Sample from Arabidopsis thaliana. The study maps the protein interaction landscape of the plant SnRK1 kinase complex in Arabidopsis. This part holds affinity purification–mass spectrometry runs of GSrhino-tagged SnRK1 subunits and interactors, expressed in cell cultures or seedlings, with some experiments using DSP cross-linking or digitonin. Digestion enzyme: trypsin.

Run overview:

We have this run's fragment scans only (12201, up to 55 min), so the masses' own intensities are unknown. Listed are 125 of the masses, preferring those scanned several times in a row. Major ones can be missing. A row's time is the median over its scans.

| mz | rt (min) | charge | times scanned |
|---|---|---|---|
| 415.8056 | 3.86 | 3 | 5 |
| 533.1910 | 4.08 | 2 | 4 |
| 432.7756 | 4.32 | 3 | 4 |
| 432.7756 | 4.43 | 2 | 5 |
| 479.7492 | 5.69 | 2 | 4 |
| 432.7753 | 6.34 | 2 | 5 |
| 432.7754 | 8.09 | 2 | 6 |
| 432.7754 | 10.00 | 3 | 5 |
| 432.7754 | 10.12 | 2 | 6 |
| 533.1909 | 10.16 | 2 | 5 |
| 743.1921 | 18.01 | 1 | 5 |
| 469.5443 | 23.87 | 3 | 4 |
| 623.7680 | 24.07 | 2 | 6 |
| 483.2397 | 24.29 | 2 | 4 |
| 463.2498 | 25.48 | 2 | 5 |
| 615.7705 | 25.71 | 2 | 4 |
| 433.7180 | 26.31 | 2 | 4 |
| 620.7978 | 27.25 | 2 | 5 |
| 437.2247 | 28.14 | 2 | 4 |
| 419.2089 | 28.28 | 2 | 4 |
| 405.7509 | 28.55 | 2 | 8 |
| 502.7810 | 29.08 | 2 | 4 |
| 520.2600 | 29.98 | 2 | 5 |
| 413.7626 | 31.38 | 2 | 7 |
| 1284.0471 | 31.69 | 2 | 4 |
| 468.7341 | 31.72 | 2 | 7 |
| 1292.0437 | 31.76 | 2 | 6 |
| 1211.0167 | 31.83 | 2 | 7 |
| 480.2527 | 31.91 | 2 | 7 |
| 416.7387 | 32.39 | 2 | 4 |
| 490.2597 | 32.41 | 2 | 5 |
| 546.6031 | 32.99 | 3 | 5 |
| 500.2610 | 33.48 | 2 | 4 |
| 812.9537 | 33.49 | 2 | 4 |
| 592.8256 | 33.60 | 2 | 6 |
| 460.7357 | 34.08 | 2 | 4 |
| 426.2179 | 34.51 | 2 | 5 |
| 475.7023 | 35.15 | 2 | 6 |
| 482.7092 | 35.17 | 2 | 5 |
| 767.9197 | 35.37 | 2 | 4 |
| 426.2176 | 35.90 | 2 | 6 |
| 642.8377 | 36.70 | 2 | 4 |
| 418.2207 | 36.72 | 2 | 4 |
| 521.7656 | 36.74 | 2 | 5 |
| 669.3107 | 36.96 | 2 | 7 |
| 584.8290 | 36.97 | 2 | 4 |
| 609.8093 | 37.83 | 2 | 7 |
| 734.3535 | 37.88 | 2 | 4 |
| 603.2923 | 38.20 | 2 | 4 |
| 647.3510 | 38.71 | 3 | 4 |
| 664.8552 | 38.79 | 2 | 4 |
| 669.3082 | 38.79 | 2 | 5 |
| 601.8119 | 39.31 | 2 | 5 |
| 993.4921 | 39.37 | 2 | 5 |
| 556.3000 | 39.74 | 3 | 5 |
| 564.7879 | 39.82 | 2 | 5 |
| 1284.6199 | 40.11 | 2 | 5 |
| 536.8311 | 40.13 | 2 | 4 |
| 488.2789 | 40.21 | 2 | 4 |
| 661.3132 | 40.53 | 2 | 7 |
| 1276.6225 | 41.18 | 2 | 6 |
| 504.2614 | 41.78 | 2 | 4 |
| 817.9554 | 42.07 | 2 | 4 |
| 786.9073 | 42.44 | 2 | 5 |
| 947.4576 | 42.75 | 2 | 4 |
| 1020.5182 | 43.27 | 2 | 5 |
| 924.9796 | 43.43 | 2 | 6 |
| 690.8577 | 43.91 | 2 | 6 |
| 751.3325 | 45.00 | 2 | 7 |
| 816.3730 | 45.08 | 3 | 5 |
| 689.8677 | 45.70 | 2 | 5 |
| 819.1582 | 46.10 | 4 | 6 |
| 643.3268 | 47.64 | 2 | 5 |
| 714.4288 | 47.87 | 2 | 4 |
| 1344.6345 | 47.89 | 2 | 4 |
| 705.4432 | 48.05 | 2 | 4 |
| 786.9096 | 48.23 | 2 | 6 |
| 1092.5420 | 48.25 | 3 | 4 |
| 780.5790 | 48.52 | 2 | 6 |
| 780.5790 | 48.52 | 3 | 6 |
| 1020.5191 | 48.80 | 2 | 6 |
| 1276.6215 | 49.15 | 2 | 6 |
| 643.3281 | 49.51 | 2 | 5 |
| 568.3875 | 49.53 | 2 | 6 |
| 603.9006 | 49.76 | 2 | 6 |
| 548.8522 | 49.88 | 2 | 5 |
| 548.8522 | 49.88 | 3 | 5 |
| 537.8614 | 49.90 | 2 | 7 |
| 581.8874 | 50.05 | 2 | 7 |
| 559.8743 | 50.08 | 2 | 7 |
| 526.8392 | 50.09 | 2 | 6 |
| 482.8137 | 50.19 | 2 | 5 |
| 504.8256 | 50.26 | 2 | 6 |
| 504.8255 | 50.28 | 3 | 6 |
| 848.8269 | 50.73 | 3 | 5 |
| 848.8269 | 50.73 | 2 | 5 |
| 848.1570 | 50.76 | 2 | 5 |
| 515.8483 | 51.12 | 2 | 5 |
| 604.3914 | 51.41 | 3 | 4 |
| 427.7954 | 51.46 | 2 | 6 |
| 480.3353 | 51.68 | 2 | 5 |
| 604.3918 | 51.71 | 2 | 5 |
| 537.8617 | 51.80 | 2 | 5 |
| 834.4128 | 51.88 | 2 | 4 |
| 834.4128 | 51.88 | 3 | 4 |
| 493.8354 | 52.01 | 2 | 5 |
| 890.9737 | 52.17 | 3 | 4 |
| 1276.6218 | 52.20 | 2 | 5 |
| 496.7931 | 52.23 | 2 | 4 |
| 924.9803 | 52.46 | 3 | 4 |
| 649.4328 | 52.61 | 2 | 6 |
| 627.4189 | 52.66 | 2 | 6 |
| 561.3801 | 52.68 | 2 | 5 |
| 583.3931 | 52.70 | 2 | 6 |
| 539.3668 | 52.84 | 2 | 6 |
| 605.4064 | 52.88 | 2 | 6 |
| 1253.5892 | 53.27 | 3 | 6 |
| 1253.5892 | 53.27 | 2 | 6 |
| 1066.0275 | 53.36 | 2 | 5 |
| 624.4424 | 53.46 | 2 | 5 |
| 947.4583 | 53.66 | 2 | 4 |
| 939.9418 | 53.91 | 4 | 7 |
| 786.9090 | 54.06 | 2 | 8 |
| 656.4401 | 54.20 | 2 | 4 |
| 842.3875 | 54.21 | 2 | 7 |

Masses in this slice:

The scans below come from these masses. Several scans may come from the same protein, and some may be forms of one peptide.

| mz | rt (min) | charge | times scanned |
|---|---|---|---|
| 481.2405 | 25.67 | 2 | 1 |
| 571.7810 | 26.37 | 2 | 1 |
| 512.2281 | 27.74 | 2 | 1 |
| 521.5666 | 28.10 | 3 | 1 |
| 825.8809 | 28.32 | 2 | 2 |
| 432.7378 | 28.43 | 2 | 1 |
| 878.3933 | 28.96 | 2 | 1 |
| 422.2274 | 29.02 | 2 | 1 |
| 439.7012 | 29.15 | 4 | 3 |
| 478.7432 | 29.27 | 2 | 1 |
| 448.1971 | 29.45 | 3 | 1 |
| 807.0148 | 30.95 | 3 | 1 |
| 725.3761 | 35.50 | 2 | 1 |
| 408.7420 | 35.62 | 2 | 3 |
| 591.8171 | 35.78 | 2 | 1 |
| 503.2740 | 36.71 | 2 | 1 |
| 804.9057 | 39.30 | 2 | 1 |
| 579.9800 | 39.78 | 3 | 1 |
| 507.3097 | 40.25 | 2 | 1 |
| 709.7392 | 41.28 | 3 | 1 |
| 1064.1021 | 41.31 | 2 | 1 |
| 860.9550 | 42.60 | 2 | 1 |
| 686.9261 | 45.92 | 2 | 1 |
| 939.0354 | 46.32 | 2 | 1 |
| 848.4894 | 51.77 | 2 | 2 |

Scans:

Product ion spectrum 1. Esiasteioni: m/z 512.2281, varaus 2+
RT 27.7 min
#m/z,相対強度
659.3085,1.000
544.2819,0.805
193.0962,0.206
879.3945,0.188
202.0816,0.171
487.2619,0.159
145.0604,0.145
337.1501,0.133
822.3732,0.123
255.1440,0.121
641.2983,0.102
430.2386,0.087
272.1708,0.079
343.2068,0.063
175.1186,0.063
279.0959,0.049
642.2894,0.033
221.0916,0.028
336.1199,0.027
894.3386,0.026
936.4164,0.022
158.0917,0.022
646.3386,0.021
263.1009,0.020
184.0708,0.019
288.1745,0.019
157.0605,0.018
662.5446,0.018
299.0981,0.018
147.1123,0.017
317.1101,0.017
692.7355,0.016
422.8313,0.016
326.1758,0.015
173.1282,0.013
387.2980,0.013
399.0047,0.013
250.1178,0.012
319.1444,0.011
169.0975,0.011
Labelled peaks:
| m/z | ion |
|---|---|
| 659.3085 | y7 |
| 544.2819 | y6 |
| 193.0962 | internal GY-CO |
| 879.3945 | y9 |
| 202.0816 | b3 |
| 487.2619 | y5 |
| 145.0604 | b2 |
| 822.3732 | y8 |
| 255.1440 | y2-NH3 |
| 641.2983 | y7-H2O |
| 430.2386 | y4 |
| 272.1708 | y2 |
| 343.2068 | y3 |
| 175.1186 | y1 |
| 279.0959 | internal YD |
| 221.0916 | internal GY |
| 336.1199 | internal GYD |
| 936.4164 | y10 |
| 158.0917 | y1-NH3 |
| 184.0708 | b3-H2O |
| 317.1101 | internal DGGS |
| 169.0975 | internal AP |
Leading candidate: SGGYDGGSAPR, very high, 99%

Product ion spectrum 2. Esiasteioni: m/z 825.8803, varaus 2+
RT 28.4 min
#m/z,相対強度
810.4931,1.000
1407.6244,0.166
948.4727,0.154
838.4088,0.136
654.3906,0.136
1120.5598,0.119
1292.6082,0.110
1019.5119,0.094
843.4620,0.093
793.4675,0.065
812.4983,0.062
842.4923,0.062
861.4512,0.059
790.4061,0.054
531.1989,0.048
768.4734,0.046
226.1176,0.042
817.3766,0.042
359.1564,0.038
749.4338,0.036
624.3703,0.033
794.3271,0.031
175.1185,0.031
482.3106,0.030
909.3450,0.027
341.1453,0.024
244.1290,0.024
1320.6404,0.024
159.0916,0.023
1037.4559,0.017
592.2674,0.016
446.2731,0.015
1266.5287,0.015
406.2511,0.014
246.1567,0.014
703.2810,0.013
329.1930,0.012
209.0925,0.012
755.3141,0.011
Labelled peaks:
| m/z | ion |
|---|---|
| 1407.6244 | y14 |
| 948.4727 | y9 |
| 1120.5598 | y11 |
| 1292.6082 | y13 |
| 1019.5119 | y10 |
| 861.4512 | y8 |
| 790.4061 | y7 |
| 531.1989 | b5 |
| 226.1176 | b2-H2O |
| 817.3766 | prec-NH3++ |
| 359.1564 | b3 |
| 175.1185 | y1 |
| 341.1453 | b3-H2O |
| 244.1290 | b2 |
| 446.2731 | y4 |
| 246.1567 | y2 |
| 703.2810 | b7 |
Leading candidate: DKDGDTASASQETVAR, very high, 99%

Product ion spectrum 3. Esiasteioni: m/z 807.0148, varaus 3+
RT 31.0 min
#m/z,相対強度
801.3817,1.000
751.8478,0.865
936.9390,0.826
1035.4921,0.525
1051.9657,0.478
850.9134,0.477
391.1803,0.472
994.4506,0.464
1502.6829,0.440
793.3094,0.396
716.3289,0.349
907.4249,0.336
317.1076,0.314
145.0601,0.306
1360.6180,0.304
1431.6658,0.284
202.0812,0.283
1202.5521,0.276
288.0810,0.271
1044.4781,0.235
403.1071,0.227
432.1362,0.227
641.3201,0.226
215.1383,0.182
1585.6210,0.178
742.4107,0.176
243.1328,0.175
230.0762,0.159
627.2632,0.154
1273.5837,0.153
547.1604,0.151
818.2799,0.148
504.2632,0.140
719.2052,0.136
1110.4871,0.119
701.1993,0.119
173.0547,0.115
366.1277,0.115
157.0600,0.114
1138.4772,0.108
Labelled peaks:
| m/z | ion |
|---|---|
| 801.3817 | y15++ |
| 751.8478 | y14++ |
| 936.9390 | y18++ |
| 1051.9657 | y20++ |
| 850.9134 | y16++ |
| 391.1803 | y3 |
| 994.4506 | y19++ |
| 1502.6829 | y14 |
| 716.3289 | y13++ |
| 907.4249 | y7 |
| 317.1076 | b4 |
| 145.0601 | b2 |
| 1360.6180 | y12 |
| 1431.6658 | y13 |
| 202.0812 | b3 |
| 1202.5521 | y10 |
| 288.0810 | internal GDD |
| 1044.4781 | y8 |
| 403.1071 | internal GDDD |
| 432.1362 | b5 |
| 641.3201 | y5 |
| 230.0762 | internal GGD |
| 1273.5837 | y11 |
| 547.1604 | b6 |
| 818.2799 | b9 |
| 504.2632 | y4 |
| 719.2052 | b8 |
| 701.1993 | b8-H2O |
| 173.0547 | internal GD |
Leading candidate: SGGDDDGDVVAASASAHHEHIKDE, very high, 99%

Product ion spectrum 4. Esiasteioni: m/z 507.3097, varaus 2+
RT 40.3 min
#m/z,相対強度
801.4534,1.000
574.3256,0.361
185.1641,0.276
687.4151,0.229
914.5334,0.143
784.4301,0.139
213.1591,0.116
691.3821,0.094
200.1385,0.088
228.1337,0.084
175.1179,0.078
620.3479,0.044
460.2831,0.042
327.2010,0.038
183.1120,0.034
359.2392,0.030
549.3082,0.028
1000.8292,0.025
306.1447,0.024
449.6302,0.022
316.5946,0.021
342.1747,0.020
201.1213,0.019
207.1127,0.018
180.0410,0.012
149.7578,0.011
Labelled peaks:
| m/z | ion |
|---|---|
| 801.4534 | y7 |
| 574.3256 | y5 |
| 185.1641 | a2 |
| 687.4151 | y6 |
| 914.5334 | y8 |
| 784.4301 | y7-NH3 |
| 213.1591 | b2 |
| 200.1385 | internal LN-CO |
| 228.1337 | internal LN |
| 175.1179 | y1 |
| 460.2831 | y4 |
| 327.2010 | b3 |
| 359.2392 | y3 |
| 342.1747 | internal NIN |
Leading candidate: VLNINTALR, very high, 99%

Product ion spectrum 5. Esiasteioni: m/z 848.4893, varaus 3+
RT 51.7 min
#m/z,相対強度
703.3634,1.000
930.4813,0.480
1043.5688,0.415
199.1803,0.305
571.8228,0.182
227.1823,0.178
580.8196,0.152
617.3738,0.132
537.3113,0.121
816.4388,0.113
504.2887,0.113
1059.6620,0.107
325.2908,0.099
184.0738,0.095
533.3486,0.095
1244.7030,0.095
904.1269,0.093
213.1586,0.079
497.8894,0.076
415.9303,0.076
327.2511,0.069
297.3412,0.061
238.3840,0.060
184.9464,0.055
Labelled peaks: no assignments
Leading candidate: no peptide assigned

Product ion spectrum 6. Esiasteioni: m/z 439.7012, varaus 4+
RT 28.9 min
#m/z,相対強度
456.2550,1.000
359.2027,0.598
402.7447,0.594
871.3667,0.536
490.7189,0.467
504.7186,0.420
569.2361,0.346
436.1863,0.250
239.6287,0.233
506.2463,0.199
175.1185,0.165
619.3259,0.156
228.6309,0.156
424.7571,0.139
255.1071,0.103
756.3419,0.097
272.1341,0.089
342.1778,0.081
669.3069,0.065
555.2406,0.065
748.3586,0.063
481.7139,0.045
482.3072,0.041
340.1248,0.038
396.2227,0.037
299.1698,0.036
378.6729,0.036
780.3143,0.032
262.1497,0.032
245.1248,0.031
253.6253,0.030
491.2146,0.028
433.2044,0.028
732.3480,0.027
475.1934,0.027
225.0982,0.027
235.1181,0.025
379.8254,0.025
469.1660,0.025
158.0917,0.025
Labelled peaks:
| m/z | ion |
|---|---|
| 456.2550 | y4 |
| 359.2027 | y3 |
| 871.3667 | b7 |
| 504.7186 | b8++ |
| 569.2361 | b9++ |
| 436.1863 | b7++ |
| 506.2463 | b4 |
| 175.1185 | y1 |
| 228.6309 | y4++ |
| 255.1071 | b2-NH3 |
| 756.3419 | b6 |
| 272.1341 | b2 |
| 342.1778 | y3-NH3 |
| 669.3069 | b5 |
| 748.3586 | y6 |
| 340.1248 | internal SDH |
| 378.6729 | b6++ |
| 262.1497 | y2 |
| 245.1248 | y2-NH3 |
| 253.6253 | b4++ |
| 235.1181 | internal PH |
| 379.8254 | b9+++ |
| 469.1660 | internal SDHE |
| 158.0917 | y1-NH3 |
Leading candidate: DRPHYSDHEYPPSR, very high, 99%

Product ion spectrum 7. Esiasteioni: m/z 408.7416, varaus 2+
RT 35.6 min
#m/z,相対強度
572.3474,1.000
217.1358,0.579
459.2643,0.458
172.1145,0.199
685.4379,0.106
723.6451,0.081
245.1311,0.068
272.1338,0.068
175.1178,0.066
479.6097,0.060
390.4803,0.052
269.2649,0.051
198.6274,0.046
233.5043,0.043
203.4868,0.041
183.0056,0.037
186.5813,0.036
Labelled peaks:
| m/z | ion |
|---|---|
| 572.3474 | y5 |
| 217.1358 | a2 |
| 459.2643 | y4 |
| 245.1311 | b2 |
| 272.1338 | y2-NH3 |
| 175.1178 | y1 |
Leading candidate: MIIVANR, moderate, 75%

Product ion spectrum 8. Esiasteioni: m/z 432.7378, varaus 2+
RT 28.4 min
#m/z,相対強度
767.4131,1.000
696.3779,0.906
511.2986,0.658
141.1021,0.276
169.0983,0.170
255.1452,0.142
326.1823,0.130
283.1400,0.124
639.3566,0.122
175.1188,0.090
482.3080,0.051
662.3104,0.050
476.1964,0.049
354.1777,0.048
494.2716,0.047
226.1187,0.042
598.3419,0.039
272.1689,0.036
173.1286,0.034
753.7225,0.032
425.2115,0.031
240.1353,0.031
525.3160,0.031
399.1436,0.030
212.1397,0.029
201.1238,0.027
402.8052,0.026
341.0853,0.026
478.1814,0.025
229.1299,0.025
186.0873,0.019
Labelled peaks:
| m/z | ion |
|---|---|
| 767.4131 | y9 |
| 696.3779 | y8 |
| 511.2986 | y5 |
| 141.1021 | a2 |
| 169.0983 | b2 |
| 255.1452 | y2-NH3 |
| 326.1823 | y3-NH3 |
| 283.1400 | b4 |
| 639.3566 | y7 |
| 175.1188 | y1 |
| 354.1777 | b5 |
| 494.2716 | y5-NH3 |
| 226.1187 | b3 |
| 272.1689 | y2 |
| 240.1353 | internal APA |
| 186.0873 | internal AGG |
Leading candidate: PAGGAPAAPR, very high, 99%

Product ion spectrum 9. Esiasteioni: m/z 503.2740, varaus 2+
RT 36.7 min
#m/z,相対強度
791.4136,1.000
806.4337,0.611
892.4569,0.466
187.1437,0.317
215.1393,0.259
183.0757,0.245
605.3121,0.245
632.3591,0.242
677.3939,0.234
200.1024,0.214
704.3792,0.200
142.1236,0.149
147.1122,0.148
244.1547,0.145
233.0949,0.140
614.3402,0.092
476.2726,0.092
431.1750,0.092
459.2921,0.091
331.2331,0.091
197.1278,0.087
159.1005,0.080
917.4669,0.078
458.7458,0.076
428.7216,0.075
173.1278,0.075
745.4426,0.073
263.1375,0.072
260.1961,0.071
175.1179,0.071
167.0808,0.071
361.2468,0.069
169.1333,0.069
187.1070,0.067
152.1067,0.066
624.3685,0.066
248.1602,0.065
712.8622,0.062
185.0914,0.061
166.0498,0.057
Labelled peaks:
| m/z | ion |
|---|---|
| 791.4136 | y7 |
| 892.4569 | y8 |
| 187.1437 | a2 |
| 215.1393 | b2 |
| 605.3121 | y5 |
| 704.3792 | y6 |
| 147.1122 | y1 |
| 476.2726 | y4 |
| 431.1750 | internal SVED |
| 197.1278 | b2-H2O |
| 361.2468 | y3 |
| 187.1070 | internal SV |
| 248.1602 | y2 |
Leading candidate: LTSVEDLTK, high, 90%

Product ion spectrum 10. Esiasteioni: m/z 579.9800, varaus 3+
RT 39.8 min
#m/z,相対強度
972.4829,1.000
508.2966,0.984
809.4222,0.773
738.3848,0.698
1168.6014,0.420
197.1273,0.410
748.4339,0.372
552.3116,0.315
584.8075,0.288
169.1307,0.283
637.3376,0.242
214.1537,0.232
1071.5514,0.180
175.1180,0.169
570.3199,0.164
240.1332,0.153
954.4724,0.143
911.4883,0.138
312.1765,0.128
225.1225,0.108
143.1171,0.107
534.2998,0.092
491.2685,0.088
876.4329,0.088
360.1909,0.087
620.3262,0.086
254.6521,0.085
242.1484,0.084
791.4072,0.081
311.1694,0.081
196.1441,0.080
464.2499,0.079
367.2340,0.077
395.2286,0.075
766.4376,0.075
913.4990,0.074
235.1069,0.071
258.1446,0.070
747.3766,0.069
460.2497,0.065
Labelled peaks:
| m/z | ion |
|---|---|
| 972.4829 | y8 |
| 508.2966 | y4 |
| 809.4222 | y7 |
| 738.3848 | y6 |
| 1168.6014 | y10 |
| 197.1273 | internal PV |
| 748.4339 | b8-H2O |
| 552.3116 | b6-H2O |
| 584.8075 | y10++ |
| 169.1307 | internal PV-CO |
| 637.3376 | y5 |
| 214.1537 | a2 |
| 1071.5514 | y9 |
| 175.1180 | y1 |
| 570.3199 | b6 |
| 240.1332 | internal GLS-H2O |
| 954.4724 | y8-H2O |
| 911.4883 | b9-H2O |
| 312.1765 | y2 |
| 225.1225 | b2-NH3 |
| 491.2685 | y4-NH3 |
| 360.1909 | internal PVY |
| 620.3262 | y11++ |
| 254.6521 | y4++ |
| 242.1484 | b2 |
| 791.4072 | y7-H2O |
| 395.2286 | b4-NH3 |
| 766.4376 | b8 |
| 235.1069 | internal YA |
| 258.1446 | internal GLS |
Leading candidate: QLGLSAPVYATEPVHR, very high, 99%

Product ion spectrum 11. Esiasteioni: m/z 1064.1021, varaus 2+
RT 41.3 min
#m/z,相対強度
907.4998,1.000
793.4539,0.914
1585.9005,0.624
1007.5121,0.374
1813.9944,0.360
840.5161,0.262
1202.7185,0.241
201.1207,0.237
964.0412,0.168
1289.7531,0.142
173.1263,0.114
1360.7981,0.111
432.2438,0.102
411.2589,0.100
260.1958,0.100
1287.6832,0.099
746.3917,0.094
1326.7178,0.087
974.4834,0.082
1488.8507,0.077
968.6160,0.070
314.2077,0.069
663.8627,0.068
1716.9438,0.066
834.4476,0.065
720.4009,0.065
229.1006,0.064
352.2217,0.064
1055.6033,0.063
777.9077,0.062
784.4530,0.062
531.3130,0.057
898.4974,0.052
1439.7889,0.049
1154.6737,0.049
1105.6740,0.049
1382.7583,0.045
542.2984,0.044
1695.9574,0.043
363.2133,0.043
Labelled peaks:
| m/z | ion |
|---|---|
| 907.4998 | y18++ |
| 793.4539 | y16++ |
| 1585.9005 | y16 |
| 1813.9944 | y18 |
| 840.5161 | y8 |
| 1202.7185 | y11 |
| 201.1207 | b2 |
| 964.0412 | y19++ |
| 1289.7531 | y12 |
| 173.1263 | a2 |
| 1360.7981 | y13 |
| 432.2438 | y4 |
| 411.2589 | b4 |
| 260.1958 | y2 |
| 1287.6832 | b13 |
| 1488.8507 | y15 |
| 968.6160 | y9 |
| 314.2077 | b3 |
| 1716.9438 | y17 |
| 229.1006 | internal PM |
| 784.4530 | y16-H2O++ |
| 531.3130 | y5 |
| 898.4974 | y18-H2O++ |
| 1105.6740 | y10 |
| 542.2984 | b5 |
| 1695.9574 | b17 |
| 363.2133 | internal PHK |
Leading candidate: SLLPMPGAASPHKPVLVGDLK, very high, 99%

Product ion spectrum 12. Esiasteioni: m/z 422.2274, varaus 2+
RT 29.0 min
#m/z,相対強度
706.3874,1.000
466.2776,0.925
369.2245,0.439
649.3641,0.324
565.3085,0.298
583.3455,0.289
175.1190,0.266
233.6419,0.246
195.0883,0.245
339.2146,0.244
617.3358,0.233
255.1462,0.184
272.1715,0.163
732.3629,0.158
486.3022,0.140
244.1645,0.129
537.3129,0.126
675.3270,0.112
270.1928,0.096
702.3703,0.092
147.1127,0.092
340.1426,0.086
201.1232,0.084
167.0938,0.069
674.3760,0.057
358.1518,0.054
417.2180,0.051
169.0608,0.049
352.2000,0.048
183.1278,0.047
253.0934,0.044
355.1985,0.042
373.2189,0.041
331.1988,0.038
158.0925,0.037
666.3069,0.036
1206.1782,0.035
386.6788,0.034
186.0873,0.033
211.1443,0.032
Labelled peaks:
| m/z | ion |
|---|---|
| 706.3874 | y6 |
| 649.3641 | y5 |
| 175.1190 | y1 |
| 195.0883 | b2 |
| 255.1462 | y2-NH3 |
| 272.1715 | y2 |
| 486.3022 | y4 |
| 340.1426 | b3-H2O |
| 167.0938 | a2 |
| 358.1518 | b3 |
| 373.2189 | y3 |
| 158.0925 | y1-NH3 |
Leading candidate: HGYITPR, very high, 99%

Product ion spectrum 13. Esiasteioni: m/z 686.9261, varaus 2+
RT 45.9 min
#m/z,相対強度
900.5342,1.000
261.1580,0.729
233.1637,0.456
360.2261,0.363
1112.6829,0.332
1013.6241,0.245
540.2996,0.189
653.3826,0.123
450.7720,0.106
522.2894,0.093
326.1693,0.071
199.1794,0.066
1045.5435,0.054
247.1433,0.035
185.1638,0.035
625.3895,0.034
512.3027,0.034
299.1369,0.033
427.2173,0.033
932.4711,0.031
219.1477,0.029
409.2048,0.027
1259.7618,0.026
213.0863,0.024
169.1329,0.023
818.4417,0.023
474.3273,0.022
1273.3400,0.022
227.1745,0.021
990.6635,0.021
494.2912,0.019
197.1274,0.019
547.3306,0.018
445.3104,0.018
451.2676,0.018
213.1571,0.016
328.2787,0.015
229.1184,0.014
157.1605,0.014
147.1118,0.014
Labelled peaks:
| m/z | ion |
|---|---|
| 900.5342 | y8 |
| 261.1580 | b2 |
| 233.1637 | a2 |
| 360.2261 | b3 |
| 1112.6829 | y10 |
| 1013.6241 | y9 |
| 540.2996 | internal PDLTL |
| 653.3826 | internal PDLTLI |
| 450.7720 | y8++ |
| 326.1693 | internal LPD |
| 199.1794 | internal LI-CO |
| 247.1433 | internal FV |
| 185.1638 | internal VL-CO |
| 427.2173 | internal PDLT |
| 219.1477 | internal FV-CO |
| 1259.7618 | y11 |
| 213.0863 | internal PD |
| 474.3273 | y4 |
| 227.1745 | internal LI |
| 213.1571 | internal VL |
| 229.1184 | internal DL |
| 147.1118 | y1 |
Leading candidate: IFVLPDLTLITK, very high, 99%

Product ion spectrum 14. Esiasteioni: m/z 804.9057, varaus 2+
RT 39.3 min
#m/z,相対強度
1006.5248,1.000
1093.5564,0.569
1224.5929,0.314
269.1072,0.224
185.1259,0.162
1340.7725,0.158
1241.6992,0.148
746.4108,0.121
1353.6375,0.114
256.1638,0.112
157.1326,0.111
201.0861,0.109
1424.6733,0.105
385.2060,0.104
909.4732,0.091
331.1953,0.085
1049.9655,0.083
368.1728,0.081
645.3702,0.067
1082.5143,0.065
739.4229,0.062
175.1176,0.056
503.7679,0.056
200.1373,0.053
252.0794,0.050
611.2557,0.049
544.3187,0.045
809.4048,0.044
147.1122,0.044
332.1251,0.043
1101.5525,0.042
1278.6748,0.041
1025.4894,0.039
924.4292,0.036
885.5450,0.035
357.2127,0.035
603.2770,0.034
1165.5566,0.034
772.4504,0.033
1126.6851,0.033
Labelled peaks:
| m/z | ion |
|---|---|
| 1006.5248 | y9 |
| 1093.5564 | y10 |
| 1224.5929 | y11 |
| 185.1259 | b2 |
| 746.4108 | y7 |
| 1353.6375 | y12 |
| 256.1638 | b3 |
| 157.1326 | a2 |
| 201.0861 | internal AE |
| 1424.6733 | y13 |
| 385.2060 | b4 |
| 909.4732 | y8 |
| 175.1176 | y1 |
| 503.7679 | y9++ |
| 544.3187 | y5 |
| 332.1251 | internal AEM |
| 357.2127 | a4 |
| 603.2770 | b6 |
Leading candidate: ALAEMSPYTTAQVAR, very high, 99%

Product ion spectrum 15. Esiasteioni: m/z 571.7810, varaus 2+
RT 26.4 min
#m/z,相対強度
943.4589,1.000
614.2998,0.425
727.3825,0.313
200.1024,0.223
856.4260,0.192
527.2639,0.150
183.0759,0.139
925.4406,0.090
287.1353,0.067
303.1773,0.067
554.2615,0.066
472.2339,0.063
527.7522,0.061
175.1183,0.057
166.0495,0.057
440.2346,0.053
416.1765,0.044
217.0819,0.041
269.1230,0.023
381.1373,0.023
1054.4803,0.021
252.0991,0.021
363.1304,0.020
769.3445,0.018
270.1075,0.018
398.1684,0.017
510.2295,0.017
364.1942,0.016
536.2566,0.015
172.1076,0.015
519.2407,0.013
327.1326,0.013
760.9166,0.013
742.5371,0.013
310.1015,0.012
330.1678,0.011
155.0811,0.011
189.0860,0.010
Labelled peaks:
| m/z | ion |
|---|---|
| 943.4589 | y8 |
| 614.2998 | y5 |
| 727.3825 | y6 |
| 200.1024 | b2 |
| 856.4260 | y7 |
| 527.2639 | y4 |
| 183.0759 | b2-NH3 |
| 925.4406 | y8-H2O |
| 287.1353 | b3 |
| 303.1773 | y2 |
| 472.2339 | y8++ |
| 527.7522 | y9-NH3++ |
| 175.1183 | y1 |
| 440.2346 | y3 |
| 416.1765 | b4 |
| 217.0819 | internal SE |
| 269.1230 | b3-H2O |
| 1054.4803 | y9-NH3 |
| 270.1075 | b3-NH3 |
| 398.1684 | b4-H2O |
| 364.1942 | y6++ |
| 536.2566 | y9++ |
| 172.1076 | a2 |
| 330.1678 | internal SEL |
| 189.0860 | internal SE-CO |
Leading candidate: AQSELSSHQR, very high, 99%

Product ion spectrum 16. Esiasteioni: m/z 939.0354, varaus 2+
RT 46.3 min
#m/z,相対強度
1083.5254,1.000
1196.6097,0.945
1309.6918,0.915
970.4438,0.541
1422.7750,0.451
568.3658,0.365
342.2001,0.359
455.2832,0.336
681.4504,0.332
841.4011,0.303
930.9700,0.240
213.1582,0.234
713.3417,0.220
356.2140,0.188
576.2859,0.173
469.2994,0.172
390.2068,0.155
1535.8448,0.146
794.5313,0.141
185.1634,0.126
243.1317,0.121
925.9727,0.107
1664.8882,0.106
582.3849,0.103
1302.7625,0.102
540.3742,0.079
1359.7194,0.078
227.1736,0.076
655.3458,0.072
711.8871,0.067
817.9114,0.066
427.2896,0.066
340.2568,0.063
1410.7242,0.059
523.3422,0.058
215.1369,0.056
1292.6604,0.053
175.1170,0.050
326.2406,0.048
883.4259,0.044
Labelled peaks:
| m/z | ion |
|---|---|
| 1083.5254 | y8 |
| 1196.6097 | y9 |
| 1309.6918 | y10 |
| 970.4438 | y7 |
| 1422.7750 | y11 |
| 568.3658 | b5 |
| 342.2001 | b3 |
| 455.2832 | b4 |
| 681.4504 | b6 |
| 841.4011 | y6 |
| 213.1582 | b2 |
| 713.3417 | y5 |
| 356.2140 | internal LEL |
| 576.2859 | y4 |
| 469.2994 | internal LELL |
| 390.2068 | y3 |
| 1535.8448 | y12 |
| 794.5313 | b7 |
| 185.1634 | a2 |
| 243.1317 | internal LE |
| 1664.8882 | y13 |
| 540.3742 | a5 |
| 227.1736 | internal LL |
| 655.3458 | y10++ |
| 711.8871 | y11++ |
| 427.2896 | a4 |
| 340.2568 | internal LLL |
| 215.1369 | internal LE-CO |
| 1292.6604 | y10-NH3 |
| 175.1170 | y1 |
Leading candidate: VLELLLILEQHWSQR, very high, 99%

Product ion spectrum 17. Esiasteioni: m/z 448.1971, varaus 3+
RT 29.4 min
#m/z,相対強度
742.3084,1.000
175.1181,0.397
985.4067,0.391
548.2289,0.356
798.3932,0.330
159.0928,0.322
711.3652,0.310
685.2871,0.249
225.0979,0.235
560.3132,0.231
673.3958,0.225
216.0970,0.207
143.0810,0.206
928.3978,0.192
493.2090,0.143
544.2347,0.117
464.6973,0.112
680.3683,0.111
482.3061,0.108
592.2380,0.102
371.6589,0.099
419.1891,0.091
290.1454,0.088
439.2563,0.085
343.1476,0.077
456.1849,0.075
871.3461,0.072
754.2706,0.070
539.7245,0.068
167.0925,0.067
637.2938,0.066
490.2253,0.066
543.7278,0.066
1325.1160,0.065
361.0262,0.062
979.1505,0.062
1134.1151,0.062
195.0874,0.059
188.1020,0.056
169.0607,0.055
Labelled peaks:
| m/z | ion |
|---|---|
| 742.3084 | y6 |
| 175.1181 | y1 |
| 985.4067 | y8 |
| 548.2289 | y4 |
| 159.0928 | W immonium |
| 685.2871 | y5 |
| 216.0970 | internal NT |
| 143.0810 | b2 |
| 493.2090 | y8++ |
| 464.6973 | y7++ |
| 592.2380 | y10-NH3++ |
| 371.6589 | y6++ |
| 419.1891 | y3 |
| 290.1454 | y2 |
| 343.1476 | y5++ |
| 456.1849 | y7-NH3++ |
| 167.0925 | internal GH-CO |
| 543.7278 | y9++ |
| 195.0874 | internal GH |
| 188.1020 | internal NT-CO |
Leading candidate: AANTGWGHEEDR, very high, 99%

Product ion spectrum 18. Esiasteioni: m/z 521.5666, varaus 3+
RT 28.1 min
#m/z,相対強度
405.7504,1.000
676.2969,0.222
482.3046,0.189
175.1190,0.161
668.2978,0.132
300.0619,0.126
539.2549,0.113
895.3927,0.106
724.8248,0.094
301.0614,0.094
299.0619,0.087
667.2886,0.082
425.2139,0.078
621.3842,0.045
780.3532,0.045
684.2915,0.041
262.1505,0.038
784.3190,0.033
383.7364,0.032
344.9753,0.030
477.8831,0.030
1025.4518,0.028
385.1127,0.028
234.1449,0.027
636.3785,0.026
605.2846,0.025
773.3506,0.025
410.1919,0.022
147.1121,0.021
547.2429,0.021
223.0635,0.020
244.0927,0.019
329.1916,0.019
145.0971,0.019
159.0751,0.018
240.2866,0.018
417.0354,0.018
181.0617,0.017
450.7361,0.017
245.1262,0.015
Labelled peaks:
| m/z | ion |
|---|---|
| 676.2969 | y11++ |
| 175.1190 | y1 |
| 668.2978 | y5 |
| 539.2549 | y4 |
| 895.3927 | b9 |
| 724.8248 | y12++ |
| 667.2886 | y11-H2O++ |
| 425.2139 | y3 |
| 780.3532 | b8 |
| 684.2915 | internal PRGEED |
| 262.1505 | y2 |
| 245.1262 | y2-NH3 |
Leading candidate: GGPPRGEEDENYSR, very high, 99%

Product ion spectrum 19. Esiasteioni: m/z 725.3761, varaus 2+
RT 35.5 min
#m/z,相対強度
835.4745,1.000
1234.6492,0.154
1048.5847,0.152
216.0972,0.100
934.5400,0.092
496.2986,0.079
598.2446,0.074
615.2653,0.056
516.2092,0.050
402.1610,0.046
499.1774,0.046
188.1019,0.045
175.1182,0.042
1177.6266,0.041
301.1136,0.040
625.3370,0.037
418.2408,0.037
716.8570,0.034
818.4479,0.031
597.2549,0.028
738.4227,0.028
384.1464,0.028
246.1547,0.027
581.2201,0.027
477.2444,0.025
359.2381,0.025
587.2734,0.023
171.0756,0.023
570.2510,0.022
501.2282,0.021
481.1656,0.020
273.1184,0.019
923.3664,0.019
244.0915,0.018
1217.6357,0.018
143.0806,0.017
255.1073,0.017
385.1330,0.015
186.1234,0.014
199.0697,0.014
Labelled peaks:
| m/z | ion |
|---|---|
| 835.4745 | y7 |
| 1234.6492 | y11 |
| 1048.5847 | y9 |
| 216.0972 | b2 |
| 934.5400 | y8 |
| 496.2986 | y4 |
| 598.2446 | b6-NH3 |
| 615.2653 | b6 |
| 402.1610 | b4 |
| 499.1774 | b5-NH3 |
| 188.1019 | a2 |
| 175.1182 | y1 |
| 1177.6266 | y10 |
| 301.1136 | internal GEN |
| 625.3370 | y5 |
| 418.2408 | y7++ |
| 716.8570 | prec-NH3++ |
| 818.4479 | y7-NH3 |
| 597.2549 | b6-H2O |
| 738.4227 | y6 |
| 384.1464 | b4-H2O |
| 246.1547 | y2 |
| 477.2444 | internal PLEH |
| 359.2381 | y3 |
| 587.2734 | a6 |
| 273.1184 | b3 |
| 244.0915 | internal EN |
| 255.1073 | b3-H2O |
| 385.1330 | b4-NH3 |
| 199.0697 | b2-NH3 |
Leading candidate: NTGENVPLEHIAR, very high, 99%

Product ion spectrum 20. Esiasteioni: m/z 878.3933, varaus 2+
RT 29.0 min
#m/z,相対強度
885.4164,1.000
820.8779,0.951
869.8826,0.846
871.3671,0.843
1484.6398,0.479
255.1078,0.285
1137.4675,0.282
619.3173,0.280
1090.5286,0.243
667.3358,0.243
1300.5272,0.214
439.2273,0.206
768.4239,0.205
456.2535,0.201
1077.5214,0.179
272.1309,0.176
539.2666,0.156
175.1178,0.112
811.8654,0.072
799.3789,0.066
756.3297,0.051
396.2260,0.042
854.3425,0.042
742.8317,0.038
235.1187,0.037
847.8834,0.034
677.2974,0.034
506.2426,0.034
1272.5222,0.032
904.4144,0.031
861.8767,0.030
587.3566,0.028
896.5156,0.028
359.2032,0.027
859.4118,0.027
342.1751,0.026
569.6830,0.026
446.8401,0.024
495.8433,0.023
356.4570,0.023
Same neutral mass as scan 6, at another charge and at about the same time. The peaks in common include that scan's b2, b4, b6, b7, y1, y3 and y4.
Labelled peaks:
| m/z | ion |
|---|---|
| 885.4164 | y7 |
| 820.8779 | y13++ |
| 869.8826 | prec-NH3++ |
| 871.3671 | b7 |
| 1484.6398 | y12 |
| 255.1078 | b2-NH3 |
| 1137.4675 | b9 |
| 619.3173 | y5 |
| 1300.5272 | b10 |
| 439.2273 | y4-NH3 |
| 456.2535 | y4 |
| 272.1309 | b2 |
| 175.1178 | y1 |
| 811.8654 | y13-H2O++ |
| 756.3297 | b6 |
| 854.3425 | b7-NH3 |
| 742.8317 | y12++ |
| 235.1187 | internal PH |
| 506.2426 | b4 |
| 359.2032 | y3 |
| 342.1751 | y3-NH3 |
Leading candidate: DRPHYSDHEYPPSR, very high, 99%

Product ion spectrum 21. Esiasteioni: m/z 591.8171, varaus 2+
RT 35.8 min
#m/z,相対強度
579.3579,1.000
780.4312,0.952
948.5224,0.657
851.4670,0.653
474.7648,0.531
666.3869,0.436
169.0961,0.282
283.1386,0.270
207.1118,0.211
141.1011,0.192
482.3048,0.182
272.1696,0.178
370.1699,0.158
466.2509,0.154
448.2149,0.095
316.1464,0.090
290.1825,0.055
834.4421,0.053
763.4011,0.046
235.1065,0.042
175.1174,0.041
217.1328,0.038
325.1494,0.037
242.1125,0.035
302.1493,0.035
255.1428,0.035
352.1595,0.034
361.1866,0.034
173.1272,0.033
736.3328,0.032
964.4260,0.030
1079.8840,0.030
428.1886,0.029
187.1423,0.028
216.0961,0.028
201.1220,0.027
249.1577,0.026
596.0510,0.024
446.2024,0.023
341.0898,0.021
Labelled peaks:
| m/z | ion |
|---|---|
| 579.3579 | y5 |
| 780.4312 | y7 |
| 948.5224 | y9 |
| 851.4670 | y8 |
| 474.7648 | y9++ |
| 666.3869 | y6 |
| 169.0961 | internal AP |
| 283.1386 | internal PAN |
| 207.1118 | a2 |
| 141.1011 | internal AP-CO |
| 482.3048 | y4 |
| 272.1696 | y2 |
| 370.1699 | internal PANS |
| 466.2509 | y9-NH3++ |
| 290.1825 | y5++ |
| 834.4421 | y8-NH3 |
| 763.4011 | y7-NH3 |
| 235.1065 | b2 |
| 175.1174 | y1 |
| 255.1428 | y2-NH3 |
Leading candidate: YAPANSPPLPR, very high, 99%

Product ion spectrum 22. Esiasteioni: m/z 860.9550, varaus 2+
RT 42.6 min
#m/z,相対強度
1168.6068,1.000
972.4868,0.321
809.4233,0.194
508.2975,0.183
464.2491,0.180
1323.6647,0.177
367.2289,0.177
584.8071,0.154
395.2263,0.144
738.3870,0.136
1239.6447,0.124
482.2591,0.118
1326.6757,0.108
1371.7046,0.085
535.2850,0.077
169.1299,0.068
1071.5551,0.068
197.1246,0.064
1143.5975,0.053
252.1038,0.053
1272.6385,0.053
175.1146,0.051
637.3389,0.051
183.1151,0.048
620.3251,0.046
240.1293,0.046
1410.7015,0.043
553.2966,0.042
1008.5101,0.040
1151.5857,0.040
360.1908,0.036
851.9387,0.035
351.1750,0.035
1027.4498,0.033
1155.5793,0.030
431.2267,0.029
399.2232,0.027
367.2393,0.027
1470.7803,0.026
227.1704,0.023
Against scan 10, the neutral mass is about 17.02 Da lighter. Shared peaks include scan 10's y5, y6, y7, y8, y9, y10, y10++ and y11++. Shifted by that mass: that scan's b6 to 553.2966.
Labelled peaks:
| m/z | ion |
|---|---|
| 1168.6068 | y10 |
| 972.4868 | y8 |
| 809.4233 | y7 |
| 508.2975 | y4 |
| 464.2491 | b5-H2O |
| 584.8071 | y10++ |
| 395.2263 | b4 |
| 738.3870 | y6 |
| 1239.6447 | y11 |
| 482.2591 | b5 |
| 1326.6757 | y12 |
| 535.2850 | b6-H2O |
| 1071.5551 | y9 |
| 637.3389 | y5 |
| 620.3251 | y11++ |
| 553.2966 | b6 |
| 1151.5857 | y10-NH3 |
| 360.1908 | internal PVY |
| 851.9387 | prec-H2O++ |
| 431.2267 | internal APVY |
Leading candidate: [Gln->pyro-Glu]-QLGLSAPVYATEPVHR, very high, 99%

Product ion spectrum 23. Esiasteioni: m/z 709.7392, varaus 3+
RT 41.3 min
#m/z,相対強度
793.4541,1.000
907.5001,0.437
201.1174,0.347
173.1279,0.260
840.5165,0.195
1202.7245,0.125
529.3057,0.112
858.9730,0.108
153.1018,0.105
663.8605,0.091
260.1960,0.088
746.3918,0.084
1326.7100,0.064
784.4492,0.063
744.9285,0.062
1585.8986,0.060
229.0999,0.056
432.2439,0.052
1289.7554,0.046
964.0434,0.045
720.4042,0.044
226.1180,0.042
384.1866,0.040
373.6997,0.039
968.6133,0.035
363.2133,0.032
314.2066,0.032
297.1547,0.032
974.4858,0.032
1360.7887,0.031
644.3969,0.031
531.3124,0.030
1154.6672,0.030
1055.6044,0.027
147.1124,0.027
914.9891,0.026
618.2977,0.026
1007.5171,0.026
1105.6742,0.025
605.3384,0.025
Same neutral mass as scan 11, at another charge and at about the same time. Shared peaks include that scan's y10, y11, y12, y13, y16, y16++, y18++ and y19++.
Labelled peaks:
| m/z | ion |
|---|---|
| 793.4541 | y16++ |
| 907.5001 | y18++ |
| 173.1279 | a2 |
| 840.5165 | y8 |
| 1202.7245 | y11 |
| 858.9730 | y17++ |
| 260.1960 | y2 |
| 784.4492 | y16-H2O++ |
| 744.9285 | y15++ |
| 1585.8986 | y16 |
| 229.0999 | internal PM |
| 432.2439 | y4 |
| 1289.7554 | y12 |
| 964.0434 | y19++ |
| 226.1180 | internal PGA |
| 384.1866 | internal PGAAS |
| 968.6133 | y9 |
| 363.2133 | internal PHK |
| 314.2066 | b3 |
| 297.1547 | internal PGAA |
| 1360.7887 | y13 |
| 644.3969 | y6 |
| 531.3124 | y5 |
| 147.1124 | y1 |
| 1105.6742 | y10 |
| 605.3384 | y18+++ |
Leading candidate: SLLPMPGAASPHKPVLVGDLK, very high, 99%

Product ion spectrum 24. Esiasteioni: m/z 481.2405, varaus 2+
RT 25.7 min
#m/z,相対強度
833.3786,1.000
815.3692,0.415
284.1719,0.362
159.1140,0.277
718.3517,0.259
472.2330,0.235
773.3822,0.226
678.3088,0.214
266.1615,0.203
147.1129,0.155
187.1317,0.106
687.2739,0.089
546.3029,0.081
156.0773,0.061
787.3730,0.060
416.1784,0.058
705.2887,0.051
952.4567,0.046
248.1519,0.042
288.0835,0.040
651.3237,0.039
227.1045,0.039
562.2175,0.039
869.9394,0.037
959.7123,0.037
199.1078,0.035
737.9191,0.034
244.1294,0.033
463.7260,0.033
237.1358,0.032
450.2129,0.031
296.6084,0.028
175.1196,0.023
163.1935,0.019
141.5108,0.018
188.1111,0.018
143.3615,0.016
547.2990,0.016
Labelled peaks:
| m/z | ion |
|---|---|
| 833.3786 | y7 |
| 815.3692 | b7 |
| 284.1719 | y2 |
| 718.3517 | y6 |
| 472.2330 | prec-H2O++ |
| 678.3088 | b6 |
| 266.1615 | y2-H2O |
| 147.1129 | y1 |
| 546.3029 | y4 |
| 787.3730 | a7 |
| 416.1784 | b4 |
| 288.0835 | internal DGD |
| 227.1045 | b2-NH3 |
| 562.2175 | b5-NH3 |
| 244.1294 | b2 |
| 237.1358 | internal VH |
Leading candidate: KDGDYVHK, very high, 99%

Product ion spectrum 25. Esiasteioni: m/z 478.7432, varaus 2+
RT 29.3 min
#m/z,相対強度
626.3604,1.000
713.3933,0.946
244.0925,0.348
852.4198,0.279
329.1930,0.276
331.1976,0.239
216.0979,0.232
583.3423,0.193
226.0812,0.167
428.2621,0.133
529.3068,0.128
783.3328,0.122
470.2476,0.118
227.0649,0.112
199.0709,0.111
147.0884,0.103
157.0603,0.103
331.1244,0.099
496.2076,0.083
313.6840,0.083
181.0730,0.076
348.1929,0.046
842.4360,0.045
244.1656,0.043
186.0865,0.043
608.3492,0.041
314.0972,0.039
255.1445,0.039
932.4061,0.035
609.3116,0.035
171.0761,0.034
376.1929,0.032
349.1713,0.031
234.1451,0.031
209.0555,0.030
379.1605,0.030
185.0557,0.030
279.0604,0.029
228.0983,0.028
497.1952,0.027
Labelled peaks:
| m/z | ion |
|---|---|
| 626.3604 | y6 |
| 713.3933 | y7 |
| 244.0925 | b2 |
| 329.1930 | y3 |
| 216.0979 | a2 |
| 226.0812 | b2-H2O |
| 428.2621 | y4 |
| 529.3068 | y5 |
| 227.0649 | b2-NH3 |
| 331.1244 | b3 |
| 313.6840 | y6++ |
| 348.1929 | y7-H2O++ |
| 842.4360 | y8 |
| 608.3492 | y6-H2O |
| 314.0972 | b3-NH3 |
| 255.1445 | y2-NH3 |
Leading candidate: NESPTVGPR, very high, 99%

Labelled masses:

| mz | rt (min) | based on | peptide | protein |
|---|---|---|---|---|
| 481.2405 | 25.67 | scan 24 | KDGDYVHK | QPT |
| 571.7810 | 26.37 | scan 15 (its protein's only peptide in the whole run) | AQSELSSHQR | PAF1 (or a close relative) (rests on one peptide) |
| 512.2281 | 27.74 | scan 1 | SGGYDGGSAPR | TAF15B |
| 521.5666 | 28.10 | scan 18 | GGPPRGEEDENYSR | SCL30 |
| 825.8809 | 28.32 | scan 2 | DKDGDTASASQETVAR | RPN10 |
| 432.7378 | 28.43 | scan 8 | PAGGAPAAPR | RPS26C |
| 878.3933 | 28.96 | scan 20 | DRPHYSDHEYPPSR | RNA-binding protein-like protein (F4JM55) |
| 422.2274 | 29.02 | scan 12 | HGYITPR | MDN1 |
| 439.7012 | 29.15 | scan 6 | DRPHYSDHEYPPSR | RNA-binding protein-like protein (F4JM55) |
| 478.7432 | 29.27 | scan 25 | NESPTVGPR | MSI4 |
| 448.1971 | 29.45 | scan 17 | AANTGWGHEEDR | hypothetical protein (A0A7G2EVA7) |
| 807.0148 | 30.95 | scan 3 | SGGDDDGDVVAASASAHHEHIKDE | PHOS32 |
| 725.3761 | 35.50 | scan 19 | NTGENVPLEHIAR | TIF3K1 |
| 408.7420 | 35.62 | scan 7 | MIIVANR (uncertain) | TPS7, if the peptide is right |
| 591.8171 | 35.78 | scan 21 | YAPANSPPLPR | RNA-binding protein-like protein (F4JM55) |
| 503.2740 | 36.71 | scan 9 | LTSVEDLTK | hypothetical protein (A0A7G2DTN6) |
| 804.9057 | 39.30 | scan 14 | ALAEMSPYTTAQVAR | hypothetical protein (A0A7G2DTN6) |
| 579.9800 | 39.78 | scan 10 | QLGLSAPVYATEPVHR | CPSF100 |
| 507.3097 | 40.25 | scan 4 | VLNINTALR | VCS (or a close relative) |
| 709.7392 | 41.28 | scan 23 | SLLPMPGAASPHKPVLVGDLK | CPSF100 |
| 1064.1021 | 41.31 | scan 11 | SLLPMPGAASPHKPVLVGDLK | CPSF100 |
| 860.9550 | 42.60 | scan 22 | [Gln->pyro-Glu]-QLGLSAPVYATEPVHR | CPSF100 |
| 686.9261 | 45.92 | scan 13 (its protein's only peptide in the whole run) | IFVLPDLTLITK | DDB1B (rests on one peptide) |
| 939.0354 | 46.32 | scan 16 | VLELLLILEQHWSQR | CPSF100 |
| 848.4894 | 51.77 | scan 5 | unlabelled | - |

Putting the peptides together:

- Scans 6, 20 and 21: 2 peptides of RNA-binding protein-like protein (At4g28990, F4JM55). These scans cover residues 232-242 and 286-299 of its 395 residues.
- Scans 9 and 14: 2 peptides of hypothetical protein (AT9943_LOCUS2421, A0A7G2DTN6). These scans cover residues 301-315 and 393-401 of its 576 residues.
- Scans 10, 11, 16, 22 and 23: 3 peptides of Cleavage and polyadenylation specificity factor subunit 2 (CPSF100, Q9LKF9). These scans cover residues 77-92, 243-257 and 646-666 of its 739 residues.